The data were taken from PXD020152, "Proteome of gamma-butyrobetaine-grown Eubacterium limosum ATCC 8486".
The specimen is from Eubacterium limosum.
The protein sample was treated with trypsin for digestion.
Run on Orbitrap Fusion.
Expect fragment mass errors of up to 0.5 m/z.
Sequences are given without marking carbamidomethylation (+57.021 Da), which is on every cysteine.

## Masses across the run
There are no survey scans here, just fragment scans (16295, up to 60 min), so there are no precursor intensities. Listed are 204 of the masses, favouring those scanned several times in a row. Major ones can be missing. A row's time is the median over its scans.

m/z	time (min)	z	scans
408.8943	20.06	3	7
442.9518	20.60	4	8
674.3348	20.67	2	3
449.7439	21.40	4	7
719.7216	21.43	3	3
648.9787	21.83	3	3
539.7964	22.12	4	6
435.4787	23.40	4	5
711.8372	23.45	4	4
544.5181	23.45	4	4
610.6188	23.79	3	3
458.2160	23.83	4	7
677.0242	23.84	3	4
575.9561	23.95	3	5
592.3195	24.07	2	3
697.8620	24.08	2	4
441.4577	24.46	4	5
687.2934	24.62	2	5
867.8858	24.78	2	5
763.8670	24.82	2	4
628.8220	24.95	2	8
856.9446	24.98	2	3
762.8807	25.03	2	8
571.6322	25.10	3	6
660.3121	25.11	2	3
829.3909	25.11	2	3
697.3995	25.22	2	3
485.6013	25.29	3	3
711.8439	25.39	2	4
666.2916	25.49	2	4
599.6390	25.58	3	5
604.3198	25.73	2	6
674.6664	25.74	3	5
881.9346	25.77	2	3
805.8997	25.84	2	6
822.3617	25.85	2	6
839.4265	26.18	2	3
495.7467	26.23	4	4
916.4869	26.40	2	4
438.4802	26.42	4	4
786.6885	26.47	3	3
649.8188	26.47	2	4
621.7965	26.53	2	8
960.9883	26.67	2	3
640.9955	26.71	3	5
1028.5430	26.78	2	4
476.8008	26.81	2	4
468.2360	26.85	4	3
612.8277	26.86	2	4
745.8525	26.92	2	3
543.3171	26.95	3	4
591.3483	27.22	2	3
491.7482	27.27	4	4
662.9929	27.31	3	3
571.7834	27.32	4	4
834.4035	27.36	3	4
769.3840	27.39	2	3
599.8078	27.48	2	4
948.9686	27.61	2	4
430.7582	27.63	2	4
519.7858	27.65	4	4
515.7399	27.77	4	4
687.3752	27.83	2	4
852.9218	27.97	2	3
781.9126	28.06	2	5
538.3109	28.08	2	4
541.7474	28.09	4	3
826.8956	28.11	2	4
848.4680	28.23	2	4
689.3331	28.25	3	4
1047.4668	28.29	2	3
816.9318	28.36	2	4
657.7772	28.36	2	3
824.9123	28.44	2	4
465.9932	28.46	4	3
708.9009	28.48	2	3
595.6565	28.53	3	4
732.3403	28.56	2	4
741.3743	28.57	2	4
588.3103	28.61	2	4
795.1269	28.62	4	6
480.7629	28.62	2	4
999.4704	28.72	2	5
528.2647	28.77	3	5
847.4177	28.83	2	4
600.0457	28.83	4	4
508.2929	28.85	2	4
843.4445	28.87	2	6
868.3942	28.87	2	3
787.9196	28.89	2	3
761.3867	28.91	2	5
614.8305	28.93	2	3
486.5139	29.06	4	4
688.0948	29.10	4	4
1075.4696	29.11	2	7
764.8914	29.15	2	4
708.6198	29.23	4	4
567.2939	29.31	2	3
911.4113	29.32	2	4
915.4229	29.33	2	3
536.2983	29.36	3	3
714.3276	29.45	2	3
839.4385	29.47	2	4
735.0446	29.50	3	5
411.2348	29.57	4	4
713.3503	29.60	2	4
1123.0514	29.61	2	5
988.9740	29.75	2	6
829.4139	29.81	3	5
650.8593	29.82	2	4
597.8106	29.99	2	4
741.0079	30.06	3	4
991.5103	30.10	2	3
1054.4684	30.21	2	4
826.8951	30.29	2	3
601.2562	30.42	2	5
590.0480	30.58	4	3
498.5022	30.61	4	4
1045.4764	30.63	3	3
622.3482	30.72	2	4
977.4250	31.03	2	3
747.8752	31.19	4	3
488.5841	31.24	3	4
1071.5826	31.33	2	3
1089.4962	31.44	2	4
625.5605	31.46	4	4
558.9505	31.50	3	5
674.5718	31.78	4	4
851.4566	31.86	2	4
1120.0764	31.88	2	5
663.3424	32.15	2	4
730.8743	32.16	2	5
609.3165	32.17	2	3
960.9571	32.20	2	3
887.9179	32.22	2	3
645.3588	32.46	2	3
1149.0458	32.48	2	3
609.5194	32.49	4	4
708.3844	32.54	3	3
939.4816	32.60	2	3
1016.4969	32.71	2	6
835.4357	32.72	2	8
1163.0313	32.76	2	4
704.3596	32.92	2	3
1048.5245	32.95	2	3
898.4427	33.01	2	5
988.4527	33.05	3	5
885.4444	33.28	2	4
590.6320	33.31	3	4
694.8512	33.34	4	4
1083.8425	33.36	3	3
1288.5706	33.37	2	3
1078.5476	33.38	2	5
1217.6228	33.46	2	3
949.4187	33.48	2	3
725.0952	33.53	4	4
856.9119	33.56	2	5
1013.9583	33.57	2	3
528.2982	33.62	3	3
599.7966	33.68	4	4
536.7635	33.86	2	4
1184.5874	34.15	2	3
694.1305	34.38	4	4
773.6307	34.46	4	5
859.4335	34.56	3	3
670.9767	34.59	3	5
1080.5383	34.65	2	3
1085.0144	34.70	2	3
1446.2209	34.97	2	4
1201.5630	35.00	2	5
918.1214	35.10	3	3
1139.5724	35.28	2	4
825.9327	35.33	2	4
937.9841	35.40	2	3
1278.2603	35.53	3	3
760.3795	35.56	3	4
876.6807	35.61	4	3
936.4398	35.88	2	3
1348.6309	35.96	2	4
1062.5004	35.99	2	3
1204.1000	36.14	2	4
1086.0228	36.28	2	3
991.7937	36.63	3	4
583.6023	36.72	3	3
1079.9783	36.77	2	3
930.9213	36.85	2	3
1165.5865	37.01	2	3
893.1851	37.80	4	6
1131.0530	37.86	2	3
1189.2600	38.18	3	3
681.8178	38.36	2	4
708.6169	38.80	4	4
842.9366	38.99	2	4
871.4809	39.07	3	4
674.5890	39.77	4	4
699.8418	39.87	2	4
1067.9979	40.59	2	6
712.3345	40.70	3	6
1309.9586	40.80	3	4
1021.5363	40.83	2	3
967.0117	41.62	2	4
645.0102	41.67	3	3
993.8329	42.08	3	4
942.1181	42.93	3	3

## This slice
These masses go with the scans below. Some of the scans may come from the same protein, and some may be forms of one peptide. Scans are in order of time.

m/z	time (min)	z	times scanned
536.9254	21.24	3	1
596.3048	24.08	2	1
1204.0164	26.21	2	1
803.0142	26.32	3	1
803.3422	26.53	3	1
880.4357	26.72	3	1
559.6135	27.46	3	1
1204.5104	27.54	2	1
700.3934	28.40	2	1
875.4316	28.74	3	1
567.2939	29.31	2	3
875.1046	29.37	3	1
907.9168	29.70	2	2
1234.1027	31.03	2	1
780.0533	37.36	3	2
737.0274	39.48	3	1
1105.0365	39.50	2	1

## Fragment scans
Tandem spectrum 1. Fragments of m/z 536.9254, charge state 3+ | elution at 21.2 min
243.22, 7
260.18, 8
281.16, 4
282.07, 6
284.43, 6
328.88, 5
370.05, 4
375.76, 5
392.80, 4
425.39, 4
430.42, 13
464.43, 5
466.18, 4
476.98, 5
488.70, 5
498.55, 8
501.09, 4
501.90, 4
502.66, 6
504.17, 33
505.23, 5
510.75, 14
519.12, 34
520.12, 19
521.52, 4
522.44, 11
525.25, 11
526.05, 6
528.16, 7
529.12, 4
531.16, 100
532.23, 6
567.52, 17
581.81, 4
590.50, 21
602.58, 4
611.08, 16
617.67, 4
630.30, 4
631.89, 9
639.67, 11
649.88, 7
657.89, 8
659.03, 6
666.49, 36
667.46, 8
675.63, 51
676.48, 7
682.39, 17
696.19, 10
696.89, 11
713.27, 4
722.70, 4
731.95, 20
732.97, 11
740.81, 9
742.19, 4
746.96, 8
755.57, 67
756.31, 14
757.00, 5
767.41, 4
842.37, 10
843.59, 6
Labelled peaks:
  430.42 y_4
  567.52 y_5 +H
  682.39 y_6 +N[Deamidated]
  842.37 y_7 +C
  611.08 y_10^2 +HLQ
  675.63 y_11^2 +E
  755.57 y_12^2 +C
  504.17 y_12^3
  260.18 b_2 +VC
  767.41 b_6
  590.50 b_9^2 +CN[Deamidated]H
  731.95 b_12^2 +VLA
  666.49 y_11-H2O^2
  531.16 prec-H2O^3
Best match: VCEHLQCN[Deamidated]HVLAK
Confidence: very strong
Could also be: none in contention
From: Formate dehydrogenase subunit alpha (B2M23_12645, A0AAC9QV84)

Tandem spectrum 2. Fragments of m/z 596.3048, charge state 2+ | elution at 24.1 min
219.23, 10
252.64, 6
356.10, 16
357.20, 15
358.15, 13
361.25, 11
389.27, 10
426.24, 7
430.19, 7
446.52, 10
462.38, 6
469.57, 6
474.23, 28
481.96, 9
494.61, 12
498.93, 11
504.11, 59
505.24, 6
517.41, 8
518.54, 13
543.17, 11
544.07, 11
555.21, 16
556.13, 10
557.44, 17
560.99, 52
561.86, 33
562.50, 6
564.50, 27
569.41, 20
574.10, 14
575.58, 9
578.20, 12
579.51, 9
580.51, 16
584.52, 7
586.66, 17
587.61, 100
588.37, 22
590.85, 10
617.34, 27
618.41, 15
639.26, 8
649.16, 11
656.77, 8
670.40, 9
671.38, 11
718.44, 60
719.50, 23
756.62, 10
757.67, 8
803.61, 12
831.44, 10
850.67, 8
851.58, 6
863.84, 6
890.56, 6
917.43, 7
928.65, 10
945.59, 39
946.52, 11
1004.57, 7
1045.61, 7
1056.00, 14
Labelled peaks:
  389.27 y_3 +NQK
  504.11 y_4 +D
  617.34 y_5 +I
  718.44 y_6 +T
  831.44 y_7 +L
  945.59 y_8 +N
  361.25 b_3 +M[Oxidation]VN
  474.23 b_4 +L
  803.61 b_7 +TID
  917.43 b_8 +N
  1045.61 b_9 +Q
  557.44 b_5-H2O
  670.40 b_6-H2O
  671.38 b_6-NH3
  219.23 a_2
  587.61 prec-H2O^2
  505.24 y_4 13C
  719.50 y_6 13C
  946.52 y_8 13C
Best match: M[Oxidation]VNLTIDNQK
Confidence: very strong
Could also be: none in contention
From: Formate dehydrogenase subunit alpha (B2M23_12645, A0AAC9QV84)

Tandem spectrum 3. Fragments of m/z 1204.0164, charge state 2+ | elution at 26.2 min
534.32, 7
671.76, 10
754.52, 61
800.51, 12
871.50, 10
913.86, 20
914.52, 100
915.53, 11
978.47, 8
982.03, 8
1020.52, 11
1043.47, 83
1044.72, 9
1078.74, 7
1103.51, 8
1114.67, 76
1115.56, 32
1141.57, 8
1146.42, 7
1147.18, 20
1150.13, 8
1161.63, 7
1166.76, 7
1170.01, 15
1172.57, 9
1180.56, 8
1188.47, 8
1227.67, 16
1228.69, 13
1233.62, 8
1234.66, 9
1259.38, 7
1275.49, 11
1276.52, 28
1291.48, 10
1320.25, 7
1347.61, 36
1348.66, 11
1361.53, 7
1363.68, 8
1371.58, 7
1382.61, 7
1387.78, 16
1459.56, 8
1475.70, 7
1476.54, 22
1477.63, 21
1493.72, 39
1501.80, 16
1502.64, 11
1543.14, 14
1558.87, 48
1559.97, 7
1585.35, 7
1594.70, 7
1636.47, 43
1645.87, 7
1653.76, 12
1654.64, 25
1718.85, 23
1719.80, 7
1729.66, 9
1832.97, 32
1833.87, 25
Labelled peaks:
  754.52 y_8
  914.52 y_9 +C
  1043.47 y_10 +E
  1114.67 y_11 +A
  1227.67 y_12 +I
  1387.78 y_13 +C
  1501.80 y_14 +N
  1558.87 y_15 +G
  1718.85 y_16 +C
  1832.97 y_17 +N
  1103.51 y_20^2 +NCV
  1147.18 y_21^2 +S
  1020.52 b_9
  1180.56 b_10 +C
  1493.72 b_13 +IAE
  1653.76 b_14 +C
  1275.49 b_11-H2O
  1276.52 b_11-NH3
  1347.61 b_12-NH3
  1475.70 b_13-H2O
  1476.54 b_13-NH3
  915.53 y_9 13C
  1115.56 y_11 13C
  1228.69 y_12 13C
  1348.66 b_12-NH3 13C
  1477.63 b_13-NH3 13C
  1502.64 y_14 13C
  1559.97 y_15 13C
  1719.80 y_16 13C
  1833.87 y_17 13C
Best match: NSNCVNCGNCIAECPTGALAPK
Confidence: very strong
Could also be: none in contention
From: Formate dehydrogenase subunit alpha (B2M23_12645, A0AAC9QV84)

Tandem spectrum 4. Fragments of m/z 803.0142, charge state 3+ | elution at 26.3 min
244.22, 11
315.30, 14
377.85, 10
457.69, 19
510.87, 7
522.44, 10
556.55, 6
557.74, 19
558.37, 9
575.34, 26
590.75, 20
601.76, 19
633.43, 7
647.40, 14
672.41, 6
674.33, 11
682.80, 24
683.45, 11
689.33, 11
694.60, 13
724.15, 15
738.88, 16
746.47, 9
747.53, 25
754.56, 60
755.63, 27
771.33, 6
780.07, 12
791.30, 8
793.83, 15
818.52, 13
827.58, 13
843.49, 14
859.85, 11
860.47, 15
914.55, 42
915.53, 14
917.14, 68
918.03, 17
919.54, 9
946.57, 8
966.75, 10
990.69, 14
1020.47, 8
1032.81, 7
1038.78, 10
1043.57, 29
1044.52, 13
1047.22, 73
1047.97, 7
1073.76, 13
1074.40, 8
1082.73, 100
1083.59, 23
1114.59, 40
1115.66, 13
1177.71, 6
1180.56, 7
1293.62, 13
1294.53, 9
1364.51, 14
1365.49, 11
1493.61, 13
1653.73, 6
The same neutral mass as scan 3, at another charge and at about the same time. The peaks in common include that scan's b_9, b_10, b_13, b_14, y_8, y_9, y_10 and y_11.
Labelled peaks:
  244.22 y_2 +PK
  315.30 y_3 +A
  556.55 y_6 +GAL
  754.56 y_8 +PT
  377.85 y_8^2
  914.55 y_9 +C
  1043.57 y_10 +E
  522.44 y_10^2
  1114.59 y_11 +A
  557.74 y_11^2
  694.60 y_13^2 +CI
  780.07 y_15^2 +GN
  859.85 y_16^2 +C
  917.14 y_17^2 +N
  966.75 y_18^2 +V
  575.34 b_5
  689.33 b_6 +N
  1020.47 b_9 +CGN
  510.87 b_9^2
  1180.56 b_10 +C
  590.75 b_10^2
  1293.62 b_11 +I
  647.40 b_11^2
  1364.51 b_12 +A
  682.80 b_12^2
  1493.61 b_13 +E
  747.53 b_13^2
  1653.73 b_14 +C
  827.58 b_14^2
  990.69 b_18^2
  1047.22 b_19^2 +L
  1082.73 b_20^2 +A
  672.41 b_6-NH3
  818.52 b_14-H2O^2
  1073.76 b_20-H2O^2
  755.63 y_8 13C
  915.53 y_9 13C
  1044.52 y_10 13C
  1115.66 y_11 13C
  1294.53 b_11 13C
  1365.49 b_12 13C
Best match: NSNCVNCGNCIAECPTGALAPK
Confidence: very strong
Could also be: none in contention
From: Formate dehydrogenase subunit alpha (B2M23_12645, A0AAC9QV84)

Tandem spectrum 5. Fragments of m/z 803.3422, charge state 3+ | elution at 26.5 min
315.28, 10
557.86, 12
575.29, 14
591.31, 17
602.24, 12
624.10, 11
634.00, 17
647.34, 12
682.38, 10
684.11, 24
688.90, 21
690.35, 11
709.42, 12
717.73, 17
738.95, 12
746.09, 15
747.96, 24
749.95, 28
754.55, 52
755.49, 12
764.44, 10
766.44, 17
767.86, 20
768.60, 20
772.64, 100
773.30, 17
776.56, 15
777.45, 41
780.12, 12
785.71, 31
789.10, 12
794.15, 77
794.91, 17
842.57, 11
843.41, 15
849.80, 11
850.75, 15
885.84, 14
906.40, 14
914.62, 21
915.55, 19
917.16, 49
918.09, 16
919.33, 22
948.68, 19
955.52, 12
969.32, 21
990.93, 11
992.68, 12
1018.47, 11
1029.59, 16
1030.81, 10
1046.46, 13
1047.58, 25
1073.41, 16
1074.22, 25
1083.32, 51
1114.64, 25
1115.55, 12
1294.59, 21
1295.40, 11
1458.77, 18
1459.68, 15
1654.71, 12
Labelled peaks:
  315.28 y_3 +APK
  754.55 y_8
  914.62 y_9 +C
  1114.64 y_11 +AE
  557.86 y_11^2
  780.12 y_15^2
  917.16 y_17^2 +N[Deamidated]C
  575.29 b_5
  690.35 b_6 +N[Deamidated]
  1294.59 b_11
  747.96 b_13^2 +AE
  1654.71 b_14 +C
  955.52 b_17^2 +PTG
  990.93 b_18^2 +A
  1083.32 b_20^2 +LA
  738.95 b_13-H2O^2
  1074.22 b_20-H2O^2
  755.49 y_8 13C
  1115.55 y_11 13C
  1295.40 b_11 13C
Best match: NSNCVN[Deamidated]CGNCIAECPTGALAPK
Confidence: very weak
Could also be: NSN[Deamidated]CVNCGNCIAECPTGALAPK - very weak; N[Deamidated]SNCVNCGNCIAECPTGALAPK - very weak; NSNCVNCGN[Deamidated]CIAECPTGALAPK - very weak
The peaks do not settle the modification site.
From: Formate dehydrogenase subunit alpha (B2M23_12645, A0AAC9QV84)

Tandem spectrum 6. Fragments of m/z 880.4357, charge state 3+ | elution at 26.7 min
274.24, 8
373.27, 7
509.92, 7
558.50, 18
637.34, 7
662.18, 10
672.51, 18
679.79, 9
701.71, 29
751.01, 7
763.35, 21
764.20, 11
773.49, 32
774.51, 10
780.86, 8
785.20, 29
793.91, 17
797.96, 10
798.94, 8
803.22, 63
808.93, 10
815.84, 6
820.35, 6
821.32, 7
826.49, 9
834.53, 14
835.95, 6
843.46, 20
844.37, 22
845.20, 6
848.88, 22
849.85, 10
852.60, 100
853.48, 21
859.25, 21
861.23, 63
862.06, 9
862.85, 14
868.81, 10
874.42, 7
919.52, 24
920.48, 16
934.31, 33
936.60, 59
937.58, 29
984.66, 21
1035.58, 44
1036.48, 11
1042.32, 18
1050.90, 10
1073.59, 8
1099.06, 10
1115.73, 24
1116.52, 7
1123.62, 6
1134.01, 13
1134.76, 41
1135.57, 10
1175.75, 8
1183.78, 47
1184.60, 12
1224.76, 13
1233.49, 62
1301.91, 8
Labelled peaks:
  274.24 y_2 +VR
  373.27 y_3 +V
  672.51 y_6 +NNA
  773.49 y_7 +T
  936.60 y_8 +Y
  1035.58 y_9 +V
  1134.76 y_10 +V
  763.35 y_14^2
  861.23 y_16^2 +PV
  919.52 b_8
  1115.73 b_10 +PV
  1301.91 b_12 +GE
  679.79 b_13^2 +G
  803.22 b_15^2 +M[Oxidation]V
  852.60 b_16^2 +V
  934.31 b_17^2 +Y
  984.66 b_18^2 +T
  1134.01 b_21^2 +NNA
  1183.78 b_22^2 +V
  1233.49 b_23^2 +V
  558.50 y_5 or b_10^2
  774.51 y_7 13C
  920.48 b_8 13C
  937.58 y_8 13C
  1036.48 y_9 13C
  1135.57 y_10 13C
Best match: RLETACSTPVGEGM[Oxidation]VVYTNNAVVR
Confidence: very strong
Could also be: none in contention
From: Formate dehydrogenase subunit alpha (B2M23_12645, A0AAC9QV84)

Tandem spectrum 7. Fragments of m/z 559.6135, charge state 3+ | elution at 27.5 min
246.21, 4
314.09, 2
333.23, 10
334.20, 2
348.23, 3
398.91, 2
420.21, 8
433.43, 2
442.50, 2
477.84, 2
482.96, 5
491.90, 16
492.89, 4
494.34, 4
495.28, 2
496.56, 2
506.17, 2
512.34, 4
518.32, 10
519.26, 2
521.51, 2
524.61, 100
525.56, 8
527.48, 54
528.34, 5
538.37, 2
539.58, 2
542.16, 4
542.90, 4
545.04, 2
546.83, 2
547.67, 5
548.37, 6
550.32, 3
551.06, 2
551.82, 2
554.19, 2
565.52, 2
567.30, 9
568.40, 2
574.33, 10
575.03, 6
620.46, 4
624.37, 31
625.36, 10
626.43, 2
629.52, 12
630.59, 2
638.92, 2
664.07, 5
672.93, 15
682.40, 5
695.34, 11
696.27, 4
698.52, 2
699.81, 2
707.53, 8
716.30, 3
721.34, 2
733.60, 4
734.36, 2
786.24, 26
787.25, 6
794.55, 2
Labelled peaks:
  246.21 y_2 +AR
  333.23 y_3 +S
  420.21 y_4 +S
  567.30 y_5 +F
  624.37 y_6 +G
  695.34 y_7 +A
  574.33 y_12^2
  638.92 y_13^2 +E
  682.40 y_14^2 +S
  314.09 b_3 +EAI
  491.90 b_10^2
  527.48 b_11^2 +A
  629.52 b_13^2 +GF
  672.93 b_14^2 +S
  550.32 y_5-NH3
  518.32 b_11-H2O^2
  707.53 b_15-H2O^2
  568.40 y_5 13C
  625.36 y_6 13C
  696.27 y_7 13C
Best match: EAISEGPQAVAGFSSAR
Confidence: very strong
Could also be: none in contention
From: Formate dehydrogenase subunit alpha (B2M23_12645, A0AAC9QV84)

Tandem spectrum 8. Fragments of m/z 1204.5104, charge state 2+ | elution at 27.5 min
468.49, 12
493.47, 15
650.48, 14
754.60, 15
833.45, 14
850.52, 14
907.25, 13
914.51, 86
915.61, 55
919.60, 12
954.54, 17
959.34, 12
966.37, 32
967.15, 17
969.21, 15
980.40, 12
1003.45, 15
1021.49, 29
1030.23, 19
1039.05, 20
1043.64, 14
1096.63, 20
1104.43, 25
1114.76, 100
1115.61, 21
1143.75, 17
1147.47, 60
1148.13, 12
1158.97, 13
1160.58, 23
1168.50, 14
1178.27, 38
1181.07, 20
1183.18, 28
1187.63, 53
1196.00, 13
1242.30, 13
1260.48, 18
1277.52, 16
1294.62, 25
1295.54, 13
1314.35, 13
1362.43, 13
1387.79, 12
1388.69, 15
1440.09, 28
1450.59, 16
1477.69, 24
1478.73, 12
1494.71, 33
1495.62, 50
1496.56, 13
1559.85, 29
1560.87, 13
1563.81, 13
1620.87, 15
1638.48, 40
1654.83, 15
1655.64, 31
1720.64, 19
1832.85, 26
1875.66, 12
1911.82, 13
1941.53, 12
Against scan 4, the neutral mass is about 0.99 Da heavier. Shared peaks include scan 4's y_8, y_9, y_10, y_11 and y_18^2.
Labelled peaks:
  754.60 y_8
  914.51 y_9 +C
  1043.64 y_10 +E
  1114.76 y_11 +A
  1387.79 y_13 +CI
  1832.85 y_17
  966.37 y_18^2 +V
  1104.43 y_20^2 +N[Deamidated]C
  1147.47 y_21^2 +S
  850.52 b_7
  907.25 b_8 +G
  1021.49 b_9 +N
  1294.62 b_11 +CI
  1494.71 b_13 +AE
  1654.83 b_14 +C
  1096.63 y_11-H2O
  833.45 b_7-NH3
  1003.45 b_9-H2O
  1277.52 b_11-NH3
  1477.69 b_13-NH3
  915.61 y_9 13C
  1115.61 y_11 13C
  1295.54 b_11 13C
  1478.73 b_13-NH3 13C
Best match: NSN[Deamidated]CVNCGNCIAECPTGALAPK
Confidence: weak
Could also be: NSNCVNCGN[Deamidated]CIAECPTGALAPK - very weak; N[Deamidated]SNCVNCGNCIAECPTGALAPK - very weak
The peaks do not settle the modification site.
From: Formate dehydrogenase subunit alpha (B2M23_12645, A0AAC9QV84)

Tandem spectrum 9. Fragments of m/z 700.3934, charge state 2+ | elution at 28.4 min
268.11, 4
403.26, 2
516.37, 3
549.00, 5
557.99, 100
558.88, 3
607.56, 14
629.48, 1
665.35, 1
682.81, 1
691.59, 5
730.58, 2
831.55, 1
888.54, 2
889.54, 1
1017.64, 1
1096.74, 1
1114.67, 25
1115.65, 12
Labelled peaks:
  403.26 y_4
  516.37 y_5 +L
  629.48 y_6 +I
  831.55 y_8 +TT
  888.54 y_9 +G
  1017.64 y_10 +E
  1114.67 y_11 +P
  557.99 y_11^2
  607.56 y_12^2 +V
  1096.74 y_11-H2O
  549.00 y_11-H2O^2
  268.11 b_3-H2O
  691.59 prec-H2O^2
  889.54 y_9 13C
  1115.65 y_11 13C
Best match: VSVPEGTTILNAAK
Confidence: very strong
Could also be: none in contention
From: Formate dehydrogenase subunit alpha (B2M23_12645, A0AAC9QV84)

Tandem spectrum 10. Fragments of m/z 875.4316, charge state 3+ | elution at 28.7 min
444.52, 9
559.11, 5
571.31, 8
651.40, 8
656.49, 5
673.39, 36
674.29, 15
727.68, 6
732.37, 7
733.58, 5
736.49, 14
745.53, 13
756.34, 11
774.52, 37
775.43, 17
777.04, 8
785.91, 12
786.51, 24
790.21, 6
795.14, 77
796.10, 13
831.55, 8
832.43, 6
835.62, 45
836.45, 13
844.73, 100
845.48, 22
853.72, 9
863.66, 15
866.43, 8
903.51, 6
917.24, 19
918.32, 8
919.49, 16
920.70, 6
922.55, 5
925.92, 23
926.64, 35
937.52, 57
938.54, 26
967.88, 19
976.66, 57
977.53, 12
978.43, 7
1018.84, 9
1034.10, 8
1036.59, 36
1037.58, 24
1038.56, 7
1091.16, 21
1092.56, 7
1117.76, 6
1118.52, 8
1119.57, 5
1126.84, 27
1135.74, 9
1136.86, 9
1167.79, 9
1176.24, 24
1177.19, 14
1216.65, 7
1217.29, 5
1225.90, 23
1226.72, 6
Relative to scan 6, the neutral mass is about 15.01 Da lighter. Recurring here: scan 6's b_8. Shifted by that mass, divided by the ion's charge: scan 6's b_16^2 to 844.73, b_18^2 to 976.66, b_21^2 to 1126.84, b_22^2 to 1176.24, y_16^2 to 853.72.
Labelled peaks:
  673.39 y_6
  774.52 y_7 +T
  937.52 y_8 +Y
  1036.59 y_9 +V
  1135.74 y_10 +V
  853.72 y_16^2
  571.31 b_5
  919.49 b_8 +CST
  651.40 b_12^2
  745.53 b_14^2 +GM
  795.14 b_15^2 +V
  844.73 b_16^2 +V
  925.92 b_17^2 +Y
  976.66 b_18^2 +T
  1091.16 b_20^2 +NN[Deamidated]
  1126.84 b_21^2 +A
  1176.24 b_22^2 +V
  736.49 b_14-H2O^2
  785.91 b_15-H2O^2
  835.62 b_16-H2O^2
  1216.65 b_23-H2O^2
  1225.90 b_23^2 or y_23-H2O^2
  674.29 y_6 13C
  775.43 y_7 13C
  938.54 y_8 13C
  1037.58 y_9 13C
Best match: RLETACSTPVGEGMVVYTNN[Deamidated]AVVR
Confidence: weak
Could also be: RLETACSTPVGEGMVVYTN[Deamidated]NAVVR - weak
The peaks do not settle the modification site.
From: Formate dehydrogenase subunit alpha (B2M23_12645, A0AAC9QV84)

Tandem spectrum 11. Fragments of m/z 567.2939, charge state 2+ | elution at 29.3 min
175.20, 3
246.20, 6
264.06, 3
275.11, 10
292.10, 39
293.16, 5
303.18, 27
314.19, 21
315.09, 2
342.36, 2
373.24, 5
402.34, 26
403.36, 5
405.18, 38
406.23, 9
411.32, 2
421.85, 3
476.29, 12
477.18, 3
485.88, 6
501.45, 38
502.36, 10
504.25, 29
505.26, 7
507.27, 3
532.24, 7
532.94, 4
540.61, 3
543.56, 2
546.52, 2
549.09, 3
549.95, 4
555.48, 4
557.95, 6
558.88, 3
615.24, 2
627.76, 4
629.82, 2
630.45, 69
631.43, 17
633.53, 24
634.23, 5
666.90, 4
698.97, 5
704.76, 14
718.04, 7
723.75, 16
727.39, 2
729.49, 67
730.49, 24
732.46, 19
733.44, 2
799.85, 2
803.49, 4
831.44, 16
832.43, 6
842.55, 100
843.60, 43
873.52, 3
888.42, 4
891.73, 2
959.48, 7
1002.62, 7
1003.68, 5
Labelled peaks:
  175.20 y_1 +R
  246.20 y_2 +A
  303.18 y_3 +G
  402.34 y_4 +V
  501.45 y_5 +V
  630.45 y_6 +E
  729.49 y_7 +V
  842.55 y_8 +L
  421.85 y_8^2
  1002.62 y_9 +C
  292.10 b_2 +MC
  405.18 b_3 +L
  504.25 b_4 +V
  732.46 b_6 +EV
  831.44 b_7 +V
  888.42 b_8 +G
  959.48 b_9 +A
  275.11 b_2-NH3
  615.24 b_5-H2O
  264.06 a_2
  476.29 a_4
  803.49 a_7
  403.36 y_4 13C
  406.23 b_3 13C
  502.36 y_5 13C
  505.26 b_4 13C
  631.43 y_6 13C
  730.49 y_7 13C
  733.44 b_6 13C
  832.43 b_7 13C
  843.60 y_8 13C
  1003.68 y_9 13C
Best match: MCLVEVVGAR
Confidence: very strong
Could also be: none in contention
From: Formate dehydrogenase subunit alpha (B2M23_12645, A0AAC9QV84)

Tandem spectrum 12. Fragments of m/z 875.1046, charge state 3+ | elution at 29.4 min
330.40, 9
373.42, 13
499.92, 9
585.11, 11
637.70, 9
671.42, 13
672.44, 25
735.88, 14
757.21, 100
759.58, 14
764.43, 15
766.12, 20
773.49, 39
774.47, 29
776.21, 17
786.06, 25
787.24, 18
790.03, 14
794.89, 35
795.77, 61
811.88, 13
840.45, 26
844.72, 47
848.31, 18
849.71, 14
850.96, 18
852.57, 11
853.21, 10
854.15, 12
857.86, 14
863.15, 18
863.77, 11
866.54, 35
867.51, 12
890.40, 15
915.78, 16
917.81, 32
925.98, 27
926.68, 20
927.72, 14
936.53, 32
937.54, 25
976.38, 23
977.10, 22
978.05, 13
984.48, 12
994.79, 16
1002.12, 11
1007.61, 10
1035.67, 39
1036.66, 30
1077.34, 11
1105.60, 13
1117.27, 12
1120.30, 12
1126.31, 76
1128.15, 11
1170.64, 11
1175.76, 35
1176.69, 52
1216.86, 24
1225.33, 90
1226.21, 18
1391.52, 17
Against scan 6, the neutral mass is about 15.99 Da lighter. Shared peaks include that scan's y_3, y_6, y_7, y_8 and y_9. Shifted by that mass, divided by the ion's charge: that scan's b_15^2 to 794.89, b_16^2 to 844.72, b_17^2 to 925.98, b_18^2 to 976.38, b_21^2 to 1126.31.
Labelled peaks:
  373.42 y_3 +VVR
  672.44 y_6 +NNA
  773.49 y_7 +T
  936.53 y_8 +Y
  1035.67 y_9 +V
  853.21 y_16^2
  794.89 b_15^2
  844.72 b_16^2 +V
  925.98 b_17^2 +Y
  976.38 b_18^2 +T
  1126.31 b_21^2 +NNA
  1175.76 b_22^2 +V
  1225.33 b_23^2 +V
  786.06 b_15-H2O^2
  1117.27 b_21-H2O^2
  1036.66 y_9 13C
Best match: RLETACSTPVGEGMVVYTNNAVVR
Confidence: strong
Could also be: none in contention
From: Formate dehydrogenase subunit alpha (B2M23_12645, A0AAC9QV84)

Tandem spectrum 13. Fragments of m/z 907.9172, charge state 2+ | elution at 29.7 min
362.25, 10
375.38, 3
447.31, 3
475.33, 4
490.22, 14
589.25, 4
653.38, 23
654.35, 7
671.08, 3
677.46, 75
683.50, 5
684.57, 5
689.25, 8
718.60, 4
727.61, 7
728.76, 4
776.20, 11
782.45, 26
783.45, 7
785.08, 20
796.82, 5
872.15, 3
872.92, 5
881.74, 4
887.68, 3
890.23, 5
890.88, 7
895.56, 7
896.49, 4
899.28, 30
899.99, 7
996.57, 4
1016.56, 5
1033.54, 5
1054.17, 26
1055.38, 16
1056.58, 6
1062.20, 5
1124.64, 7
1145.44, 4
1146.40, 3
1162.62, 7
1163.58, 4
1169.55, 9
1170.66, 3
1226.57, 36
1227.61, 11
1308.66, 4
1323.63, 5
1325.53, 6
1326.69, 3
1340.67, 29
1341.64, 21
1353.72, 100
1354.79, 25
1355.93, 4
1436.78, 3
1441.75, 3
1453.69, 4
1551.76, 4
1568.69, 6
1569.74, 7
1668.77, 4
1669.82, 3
Labelled peaks:
  375.38 y_3 +EVK
  490.22 y_4 +D
  653.38 y_5 +Y
  782.45 y_6 +E
  895.56 y_7 +I
  1169.55 y_9 +NC
  1226.57 y_10 +G
  1340.67 y_11 +N
  1453.69 y_12 +L
  1568.69 y_13 +D
  785.08 y_13^2
  362.25 b_3 +FVD
  475.33 b_4 +L
  589.25 b_5 +N
  1033.54 b_9
  1162.62 b_10 +E
  1325.53 b_11 +Y
  1569.74 b_13 +DE
  1668.77 b_14 +V
  1323.63 y_11-NH3
  1436.78 y_12-NH3
  776.20 y_13-H2O^2
  1016.56 b_9-NH3
  1308.66 b_11-NH3
  447.31 a_4
  899.28 prec-H2O^2
  654.35 y_5 13C
  783.45 y_6 13C
  896.49 y_7 13C
  1163.58 b_10 13C
  1170.66 y_9 13C
  1227.61 y_10 13C
  1326.69 b_11 13C
  1341.64 y_11 13C
  1669.82 b_14 13C
Best match: FVDLNGNCIEYDEVK
Confidence: very strong
Could also be: none in contention
From: Formate dehydrogenase subunit alpha (B2M23_12645, A0AAC9QV84)

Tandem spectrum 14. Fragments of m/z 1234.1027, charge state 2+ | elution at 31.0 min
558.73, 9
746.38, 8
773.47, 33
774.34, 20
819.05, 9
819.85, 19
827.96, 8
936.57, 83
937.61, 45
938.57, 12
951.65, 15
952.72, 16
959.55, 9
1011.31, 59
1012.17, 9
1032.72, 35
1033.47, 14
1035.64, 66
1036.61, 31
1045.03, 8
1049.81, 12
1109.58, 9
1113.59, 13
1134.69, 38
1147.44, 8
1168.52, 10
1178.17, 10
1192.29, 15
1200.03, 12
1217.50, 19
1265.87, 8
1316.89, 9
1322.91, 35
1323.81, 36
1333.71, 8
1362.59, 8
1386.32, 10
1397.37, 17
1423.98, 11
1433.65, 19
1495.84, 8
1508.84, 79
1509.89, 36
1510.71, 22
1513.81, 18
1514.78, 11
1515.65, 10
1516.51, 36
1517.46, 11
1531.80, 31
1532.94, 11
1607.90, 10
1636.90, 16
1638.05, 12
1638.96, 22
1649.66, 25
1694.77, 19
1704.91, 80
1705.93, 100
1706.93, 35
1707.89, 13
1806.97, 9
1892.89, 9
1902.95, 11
Compared with scan 12, the neutral mass is about 156.10 Da lighter. Shared peaks include that scan's y_7, y_8 and y_9.
Labelled peaks:
  773.47 y_7
  936.57 y_8 +Y
  1035.64 y_9 +V
  1134.69 y_10 +V
  1265.87 y_11 +M
  1322.91 y_12 +G
  1508.84 y_14 +GE
  1607.90 y_15 +V
  1704.91 y_16 +P
  959.55 b_9
  1333.71 b_13
  1531.80 b_15 +VV
  1694.77 b_16 +Y
  1513.81 b_15-H2O
  1892.89 b_18-NH3 or y_18
  774.34 y_7 13C
  937.61 y_8 13C
  1036.61 y_9 13C
  1323.81 y_12 13C
  1509.89 y_14 13C
  1514.78 b_15-H2O 13C
  1532.94 b_15 13C
  1705.93 y_16 13C
Best match: LETACSTPVGEGMVVYTNNAVVR
Confidence: very strong
Could also be: none in contention
From: Formate dehydrogenase subunit alpha (B2M23_12645, A0AAC9QV84)

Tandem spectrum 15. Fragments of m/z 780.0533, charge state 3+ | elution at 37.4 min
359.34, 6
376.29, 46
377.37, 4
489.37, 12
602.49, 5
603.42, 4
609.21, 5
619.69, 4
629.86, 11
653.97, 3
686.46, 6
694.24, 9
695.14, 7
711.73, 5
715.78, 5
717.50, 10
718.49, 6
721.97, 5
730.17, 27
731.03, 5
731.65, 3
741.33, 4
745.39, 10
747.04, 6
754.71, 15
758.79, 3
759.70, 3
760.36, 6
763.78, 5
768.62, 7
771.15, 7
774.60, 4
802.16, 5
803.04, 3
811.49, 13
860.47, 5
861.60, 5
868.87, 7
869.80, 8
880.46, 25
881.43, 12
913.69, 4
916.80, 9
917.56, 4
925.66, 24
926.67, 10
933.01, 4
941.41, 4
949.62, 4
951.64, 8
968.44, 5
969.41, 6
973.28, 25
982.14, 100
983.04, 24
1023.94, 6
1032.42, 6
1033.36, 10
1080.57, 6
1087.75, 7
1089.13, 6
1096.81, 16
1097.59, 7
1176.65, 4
Labelled peaks:
  376.29 y_3 +TQK
  489.37 y_4 +I
  602.49 y_5 +L
  717.50 y_6 +D
  880.46 y_7 +Y
  951.64 y_8 +A
  1080.57 y_9 +E
  629.86 b_11^2
  694.24 b_12^2 +E
  730.17 b_13^2 +A
  811.49 b_14^2 +Y
  925.66 b_16^2 +DL
  982.14 b_17^2 +I
  973.28 b_17-H2O^2
  1096.81 b_19^2 or y_19-H2O^2
  377.37 y_3 13C
  718.49 y_6 13C
  881.43 y_7 13C
Best match: KN[Deamidated]GVLEEATWEEAYDLITQK
Confidence: strong
Could also be: none in contention
From: Formate dehydrogenase subunit alpha (B2M23_12645, A0AAC9QV84)

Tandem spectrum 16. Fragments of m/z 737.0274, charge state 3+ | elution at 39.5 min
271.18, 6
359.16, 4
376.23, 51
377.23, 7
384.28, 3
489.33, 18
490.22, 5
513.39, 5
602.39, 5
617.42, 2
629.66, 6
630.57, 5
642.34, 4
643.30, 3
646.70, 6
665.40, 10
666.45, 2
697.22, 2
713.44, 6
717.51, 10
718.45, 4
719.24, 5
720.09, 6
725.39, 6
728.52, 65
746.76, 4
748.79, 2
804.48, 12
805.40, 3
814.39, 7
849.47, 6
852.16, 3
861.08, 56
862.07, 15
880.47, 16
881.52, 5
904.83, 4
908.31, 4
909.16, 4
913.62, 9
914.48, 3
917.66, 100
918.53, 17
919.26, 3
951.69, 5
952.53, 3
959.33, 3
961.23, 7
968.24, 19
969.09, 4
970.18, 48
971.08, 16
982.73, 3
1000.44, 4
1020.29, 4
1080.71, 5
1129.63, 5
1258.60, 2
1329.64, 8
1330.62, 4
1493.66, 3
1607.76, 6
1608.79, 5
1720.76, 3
Compared with scan 15, the neutral mass is about 129.08 Da lighter. Shared peaks include scan 15's y_3, y_4, y_5, y_6, y_7, y_8 and y_9. Moved by the same mass, divided by the ion's charge: scan 15's b_13^2 to 665.40 (b_12^2 here), b_16^2 to 861.08 (b_15^2 here), b_17^2 to 917.66 (b_16^2 here).
Labelled peaks:
  376.23 y_3 +TQK
  489.33 y_4 +I
  602.39 y_5 +L
  717.51 y_6 +D
  880.47 y_7 +Y
  951.69 y_8 +A
  1080.71 y_9 +E
  913.62 y_15^2
  970.18 y_16^2 +L
  271.18 b_3 +NGV
  384.28 b_4 +L
  513.39 b_5 +E
  642.34 b_6 +E
  713.44 b_7 +A
  814.39 b_8 +T
  1000.44 b_9 +W
  1129.63 b_10 +E
  1258.60 b_11 +E
  1329.64 b_12 +A
  665.40 b_12^2
  1607.76 b_14 +YD
  804.48 b_14^2
  1720.76 b_15 +L
  861.08 b_15^2
  917.66 b_16^2 +I
  968.24 b_17^2 +T
  377.23 y_3 13C
  490.22 y_4 13C
  718.45 y_6 13C
  881.52 y_7 13C
  952.53 y_8 13C
  1330.62 b_12 13C
  1608.79 b_14 13C
Best match: NGVLEEATWEEAYDLITQK
Confidence: very strong
Could also be: none in contention
From: Formate dehydrogenase subunit alpha (B2M23_12645, A0AAC9QV84)

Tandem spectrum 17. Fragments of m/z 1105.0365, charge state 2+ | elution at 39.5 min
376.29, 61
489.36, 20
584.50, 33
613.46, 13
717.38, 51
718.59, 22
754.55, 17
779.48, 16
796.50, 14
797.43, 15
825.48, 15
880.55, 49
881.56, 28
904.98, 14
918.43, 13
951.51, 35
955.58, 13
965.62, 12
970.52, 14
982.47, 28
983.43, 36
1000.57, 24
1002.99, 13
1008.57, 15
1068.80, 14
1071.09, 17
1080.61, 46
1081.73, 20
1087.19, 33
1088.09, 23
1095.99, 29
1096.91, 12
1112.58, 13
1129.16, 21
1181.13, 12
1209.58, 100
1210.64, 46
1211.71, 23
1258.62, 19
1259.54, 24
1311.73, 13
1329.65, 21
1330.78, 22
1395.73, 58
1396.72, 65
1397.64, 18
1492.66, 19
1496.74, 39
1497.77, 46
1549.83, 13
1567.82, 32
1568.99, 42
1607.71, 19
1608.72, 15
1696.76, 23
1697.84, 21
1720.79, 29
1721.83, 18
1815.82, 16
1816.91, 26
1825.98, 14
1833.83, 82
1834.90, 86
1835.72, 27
The same neutral mass as scan 16, in a different charge state and at about the same time. Shared peaks include scan 16's b_14, b_15, y_3, y_4, y_6, y_7, y_8 and y_9.
Labelled peaks:
  376.29 y_3 +TQK
  489.36 y_4 +I
  717.38 y_6 +DL
  880.55 y_7 +Y
  951.51 y_8 +A
  1080.61 y_9 +E
  1209.58 y_10 +E
  1395.73 y_11 +W
  1496.74 y_12 +T
  1567.82 y_13 +A
  1696.76 y_14 +E
  1825.98 y_15 +E
  1000.57 b_9
  1258.62 b_11 +EE
  1329.65 b_12 +A
  1492.66 b_13 +Y
  1607.71 b_14 +D
  1720.79 b_15 +L
  1833.83 b_16 +I
  1549.83 y_13-H2O
  796.50 b_8-H2O
  797.43 b_8-NH3
  982.47 b_9-H2O
  983.43 b_9-NH3
  1112.58 b_10-NH3
  1815.82 b_16-H2O
  1816.91 b_16-NH3
  1095.99 prec-H2O^2
  881.56 y_7 13C
  1081.73 y_9 13C
  1210.64 y_10 13C
  1608.72 b_14 13C
  1697.84 y_14 13C
  1721.83 b_15 13C
  1834.90 b_16 13C
Best match: NGVLEEATWEEAYDLITQK
Confidence: very strong
Could also be: none in contention
From: Formate dehydrogenase subunit alpha (B2M23_12645, A0AAC9QV84)

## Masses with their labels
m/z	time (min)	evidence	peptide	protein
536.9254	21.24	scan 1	VCEHLQCN[Deamidated]HVLAK	Formate dehydrogenase subunit alpha (A0AAC9QV84)
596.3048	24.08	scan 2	M[Oxidation]VNLTIDNQK	Formate dehydrogenase subunit alpha (A0AAC9QV84)
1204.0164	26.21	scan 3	NSNCVNCGNCIAECPTGALAPK	Formate dehydrogenase subunit alpha (A0AAC9QV84)
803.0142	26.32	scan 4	NSNCVNCGNCIAECPTGALAPK	Formate dehydrogenase subunit alpha (A0AAC9QV84)
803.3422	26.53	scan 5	NSNCVN[Deamidated]CGNCIAECPTGALAPK (site uncertain)	Formate dehydrogenase subunit alpha (A0AAC9QV84)
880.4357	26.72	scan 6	RLETACSTPVGEGM[Oxidation]VVYTNNAVVR	Formate dehydrogenase subunit alpha (A0AAC9QV84)
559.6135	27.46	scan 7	EAISEGPQAVAGFSSAR	Formate dehydrogenase subunit alpha (A0AAC9QV84)
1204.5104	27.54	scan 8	NSN[Deamidated]CVNCGNCIAECPTGALAPK (site uncertain)	Formate dehydrogenase subunit alpha (A0AAC9QV84)
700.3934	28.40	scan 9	VSVPEGTTILNAAK	Formate dehydrogenase subunit alpha (A0AAC9QV84)
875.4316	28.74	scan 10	RLETACSTPVGEGMVVYTNN[Deamidated]AVVR (site uncertain)	Formate dehydrogenase subunit alpha (A0AAC9QV84)
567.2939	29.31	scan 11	MCLVEVVGAR	Formate dehydrogenase subunit alpha (A0AAC9QV84)
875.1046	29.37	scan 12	RLETACSTPVGEGMVVYTNNAVVR	Formate dehydrogenase subunit alpha (A0AAC9QV84)
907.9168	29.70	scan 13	FVDLNGNCIEYDEVK	Formate dehydrogenase subunit alpha (A0AAC9QV84)
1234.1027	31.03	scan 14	LETACSTPVGEGMVVYTNNAVVR	Formate dehydrogenase subunit alpha (A0AAC9QV84)
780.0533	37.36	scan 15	KN[Deamidated]GVLEEATWEEAYDLITQK	Formate dehydrogenase subunit alpha (A0AAC9QV84)
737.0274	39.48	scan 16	NGVLEEATWEEAYDLITQK	Formate dehydrogenase subunit alpha (A0AAC9QV84)
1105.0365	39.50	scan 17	NGVLEEATWEEAYDLITQK	Formate dehydrogenase subunit alpha (A0AAC9QV84)

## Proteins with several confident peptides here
- Scans 1, 2, 3, 4, 5, 6, 7, 8, 9, 10, 11, 12, 13, 14, 15, 16 and 17: 11 peptides of Formate dehydrogenase subunit alpha (B2M23_12645, A0AAC9QV84). These scans cover residues 1-24, 47-80, 109-123, 158-170, 191-212, 284-303 and 306-322 of its 895 residues.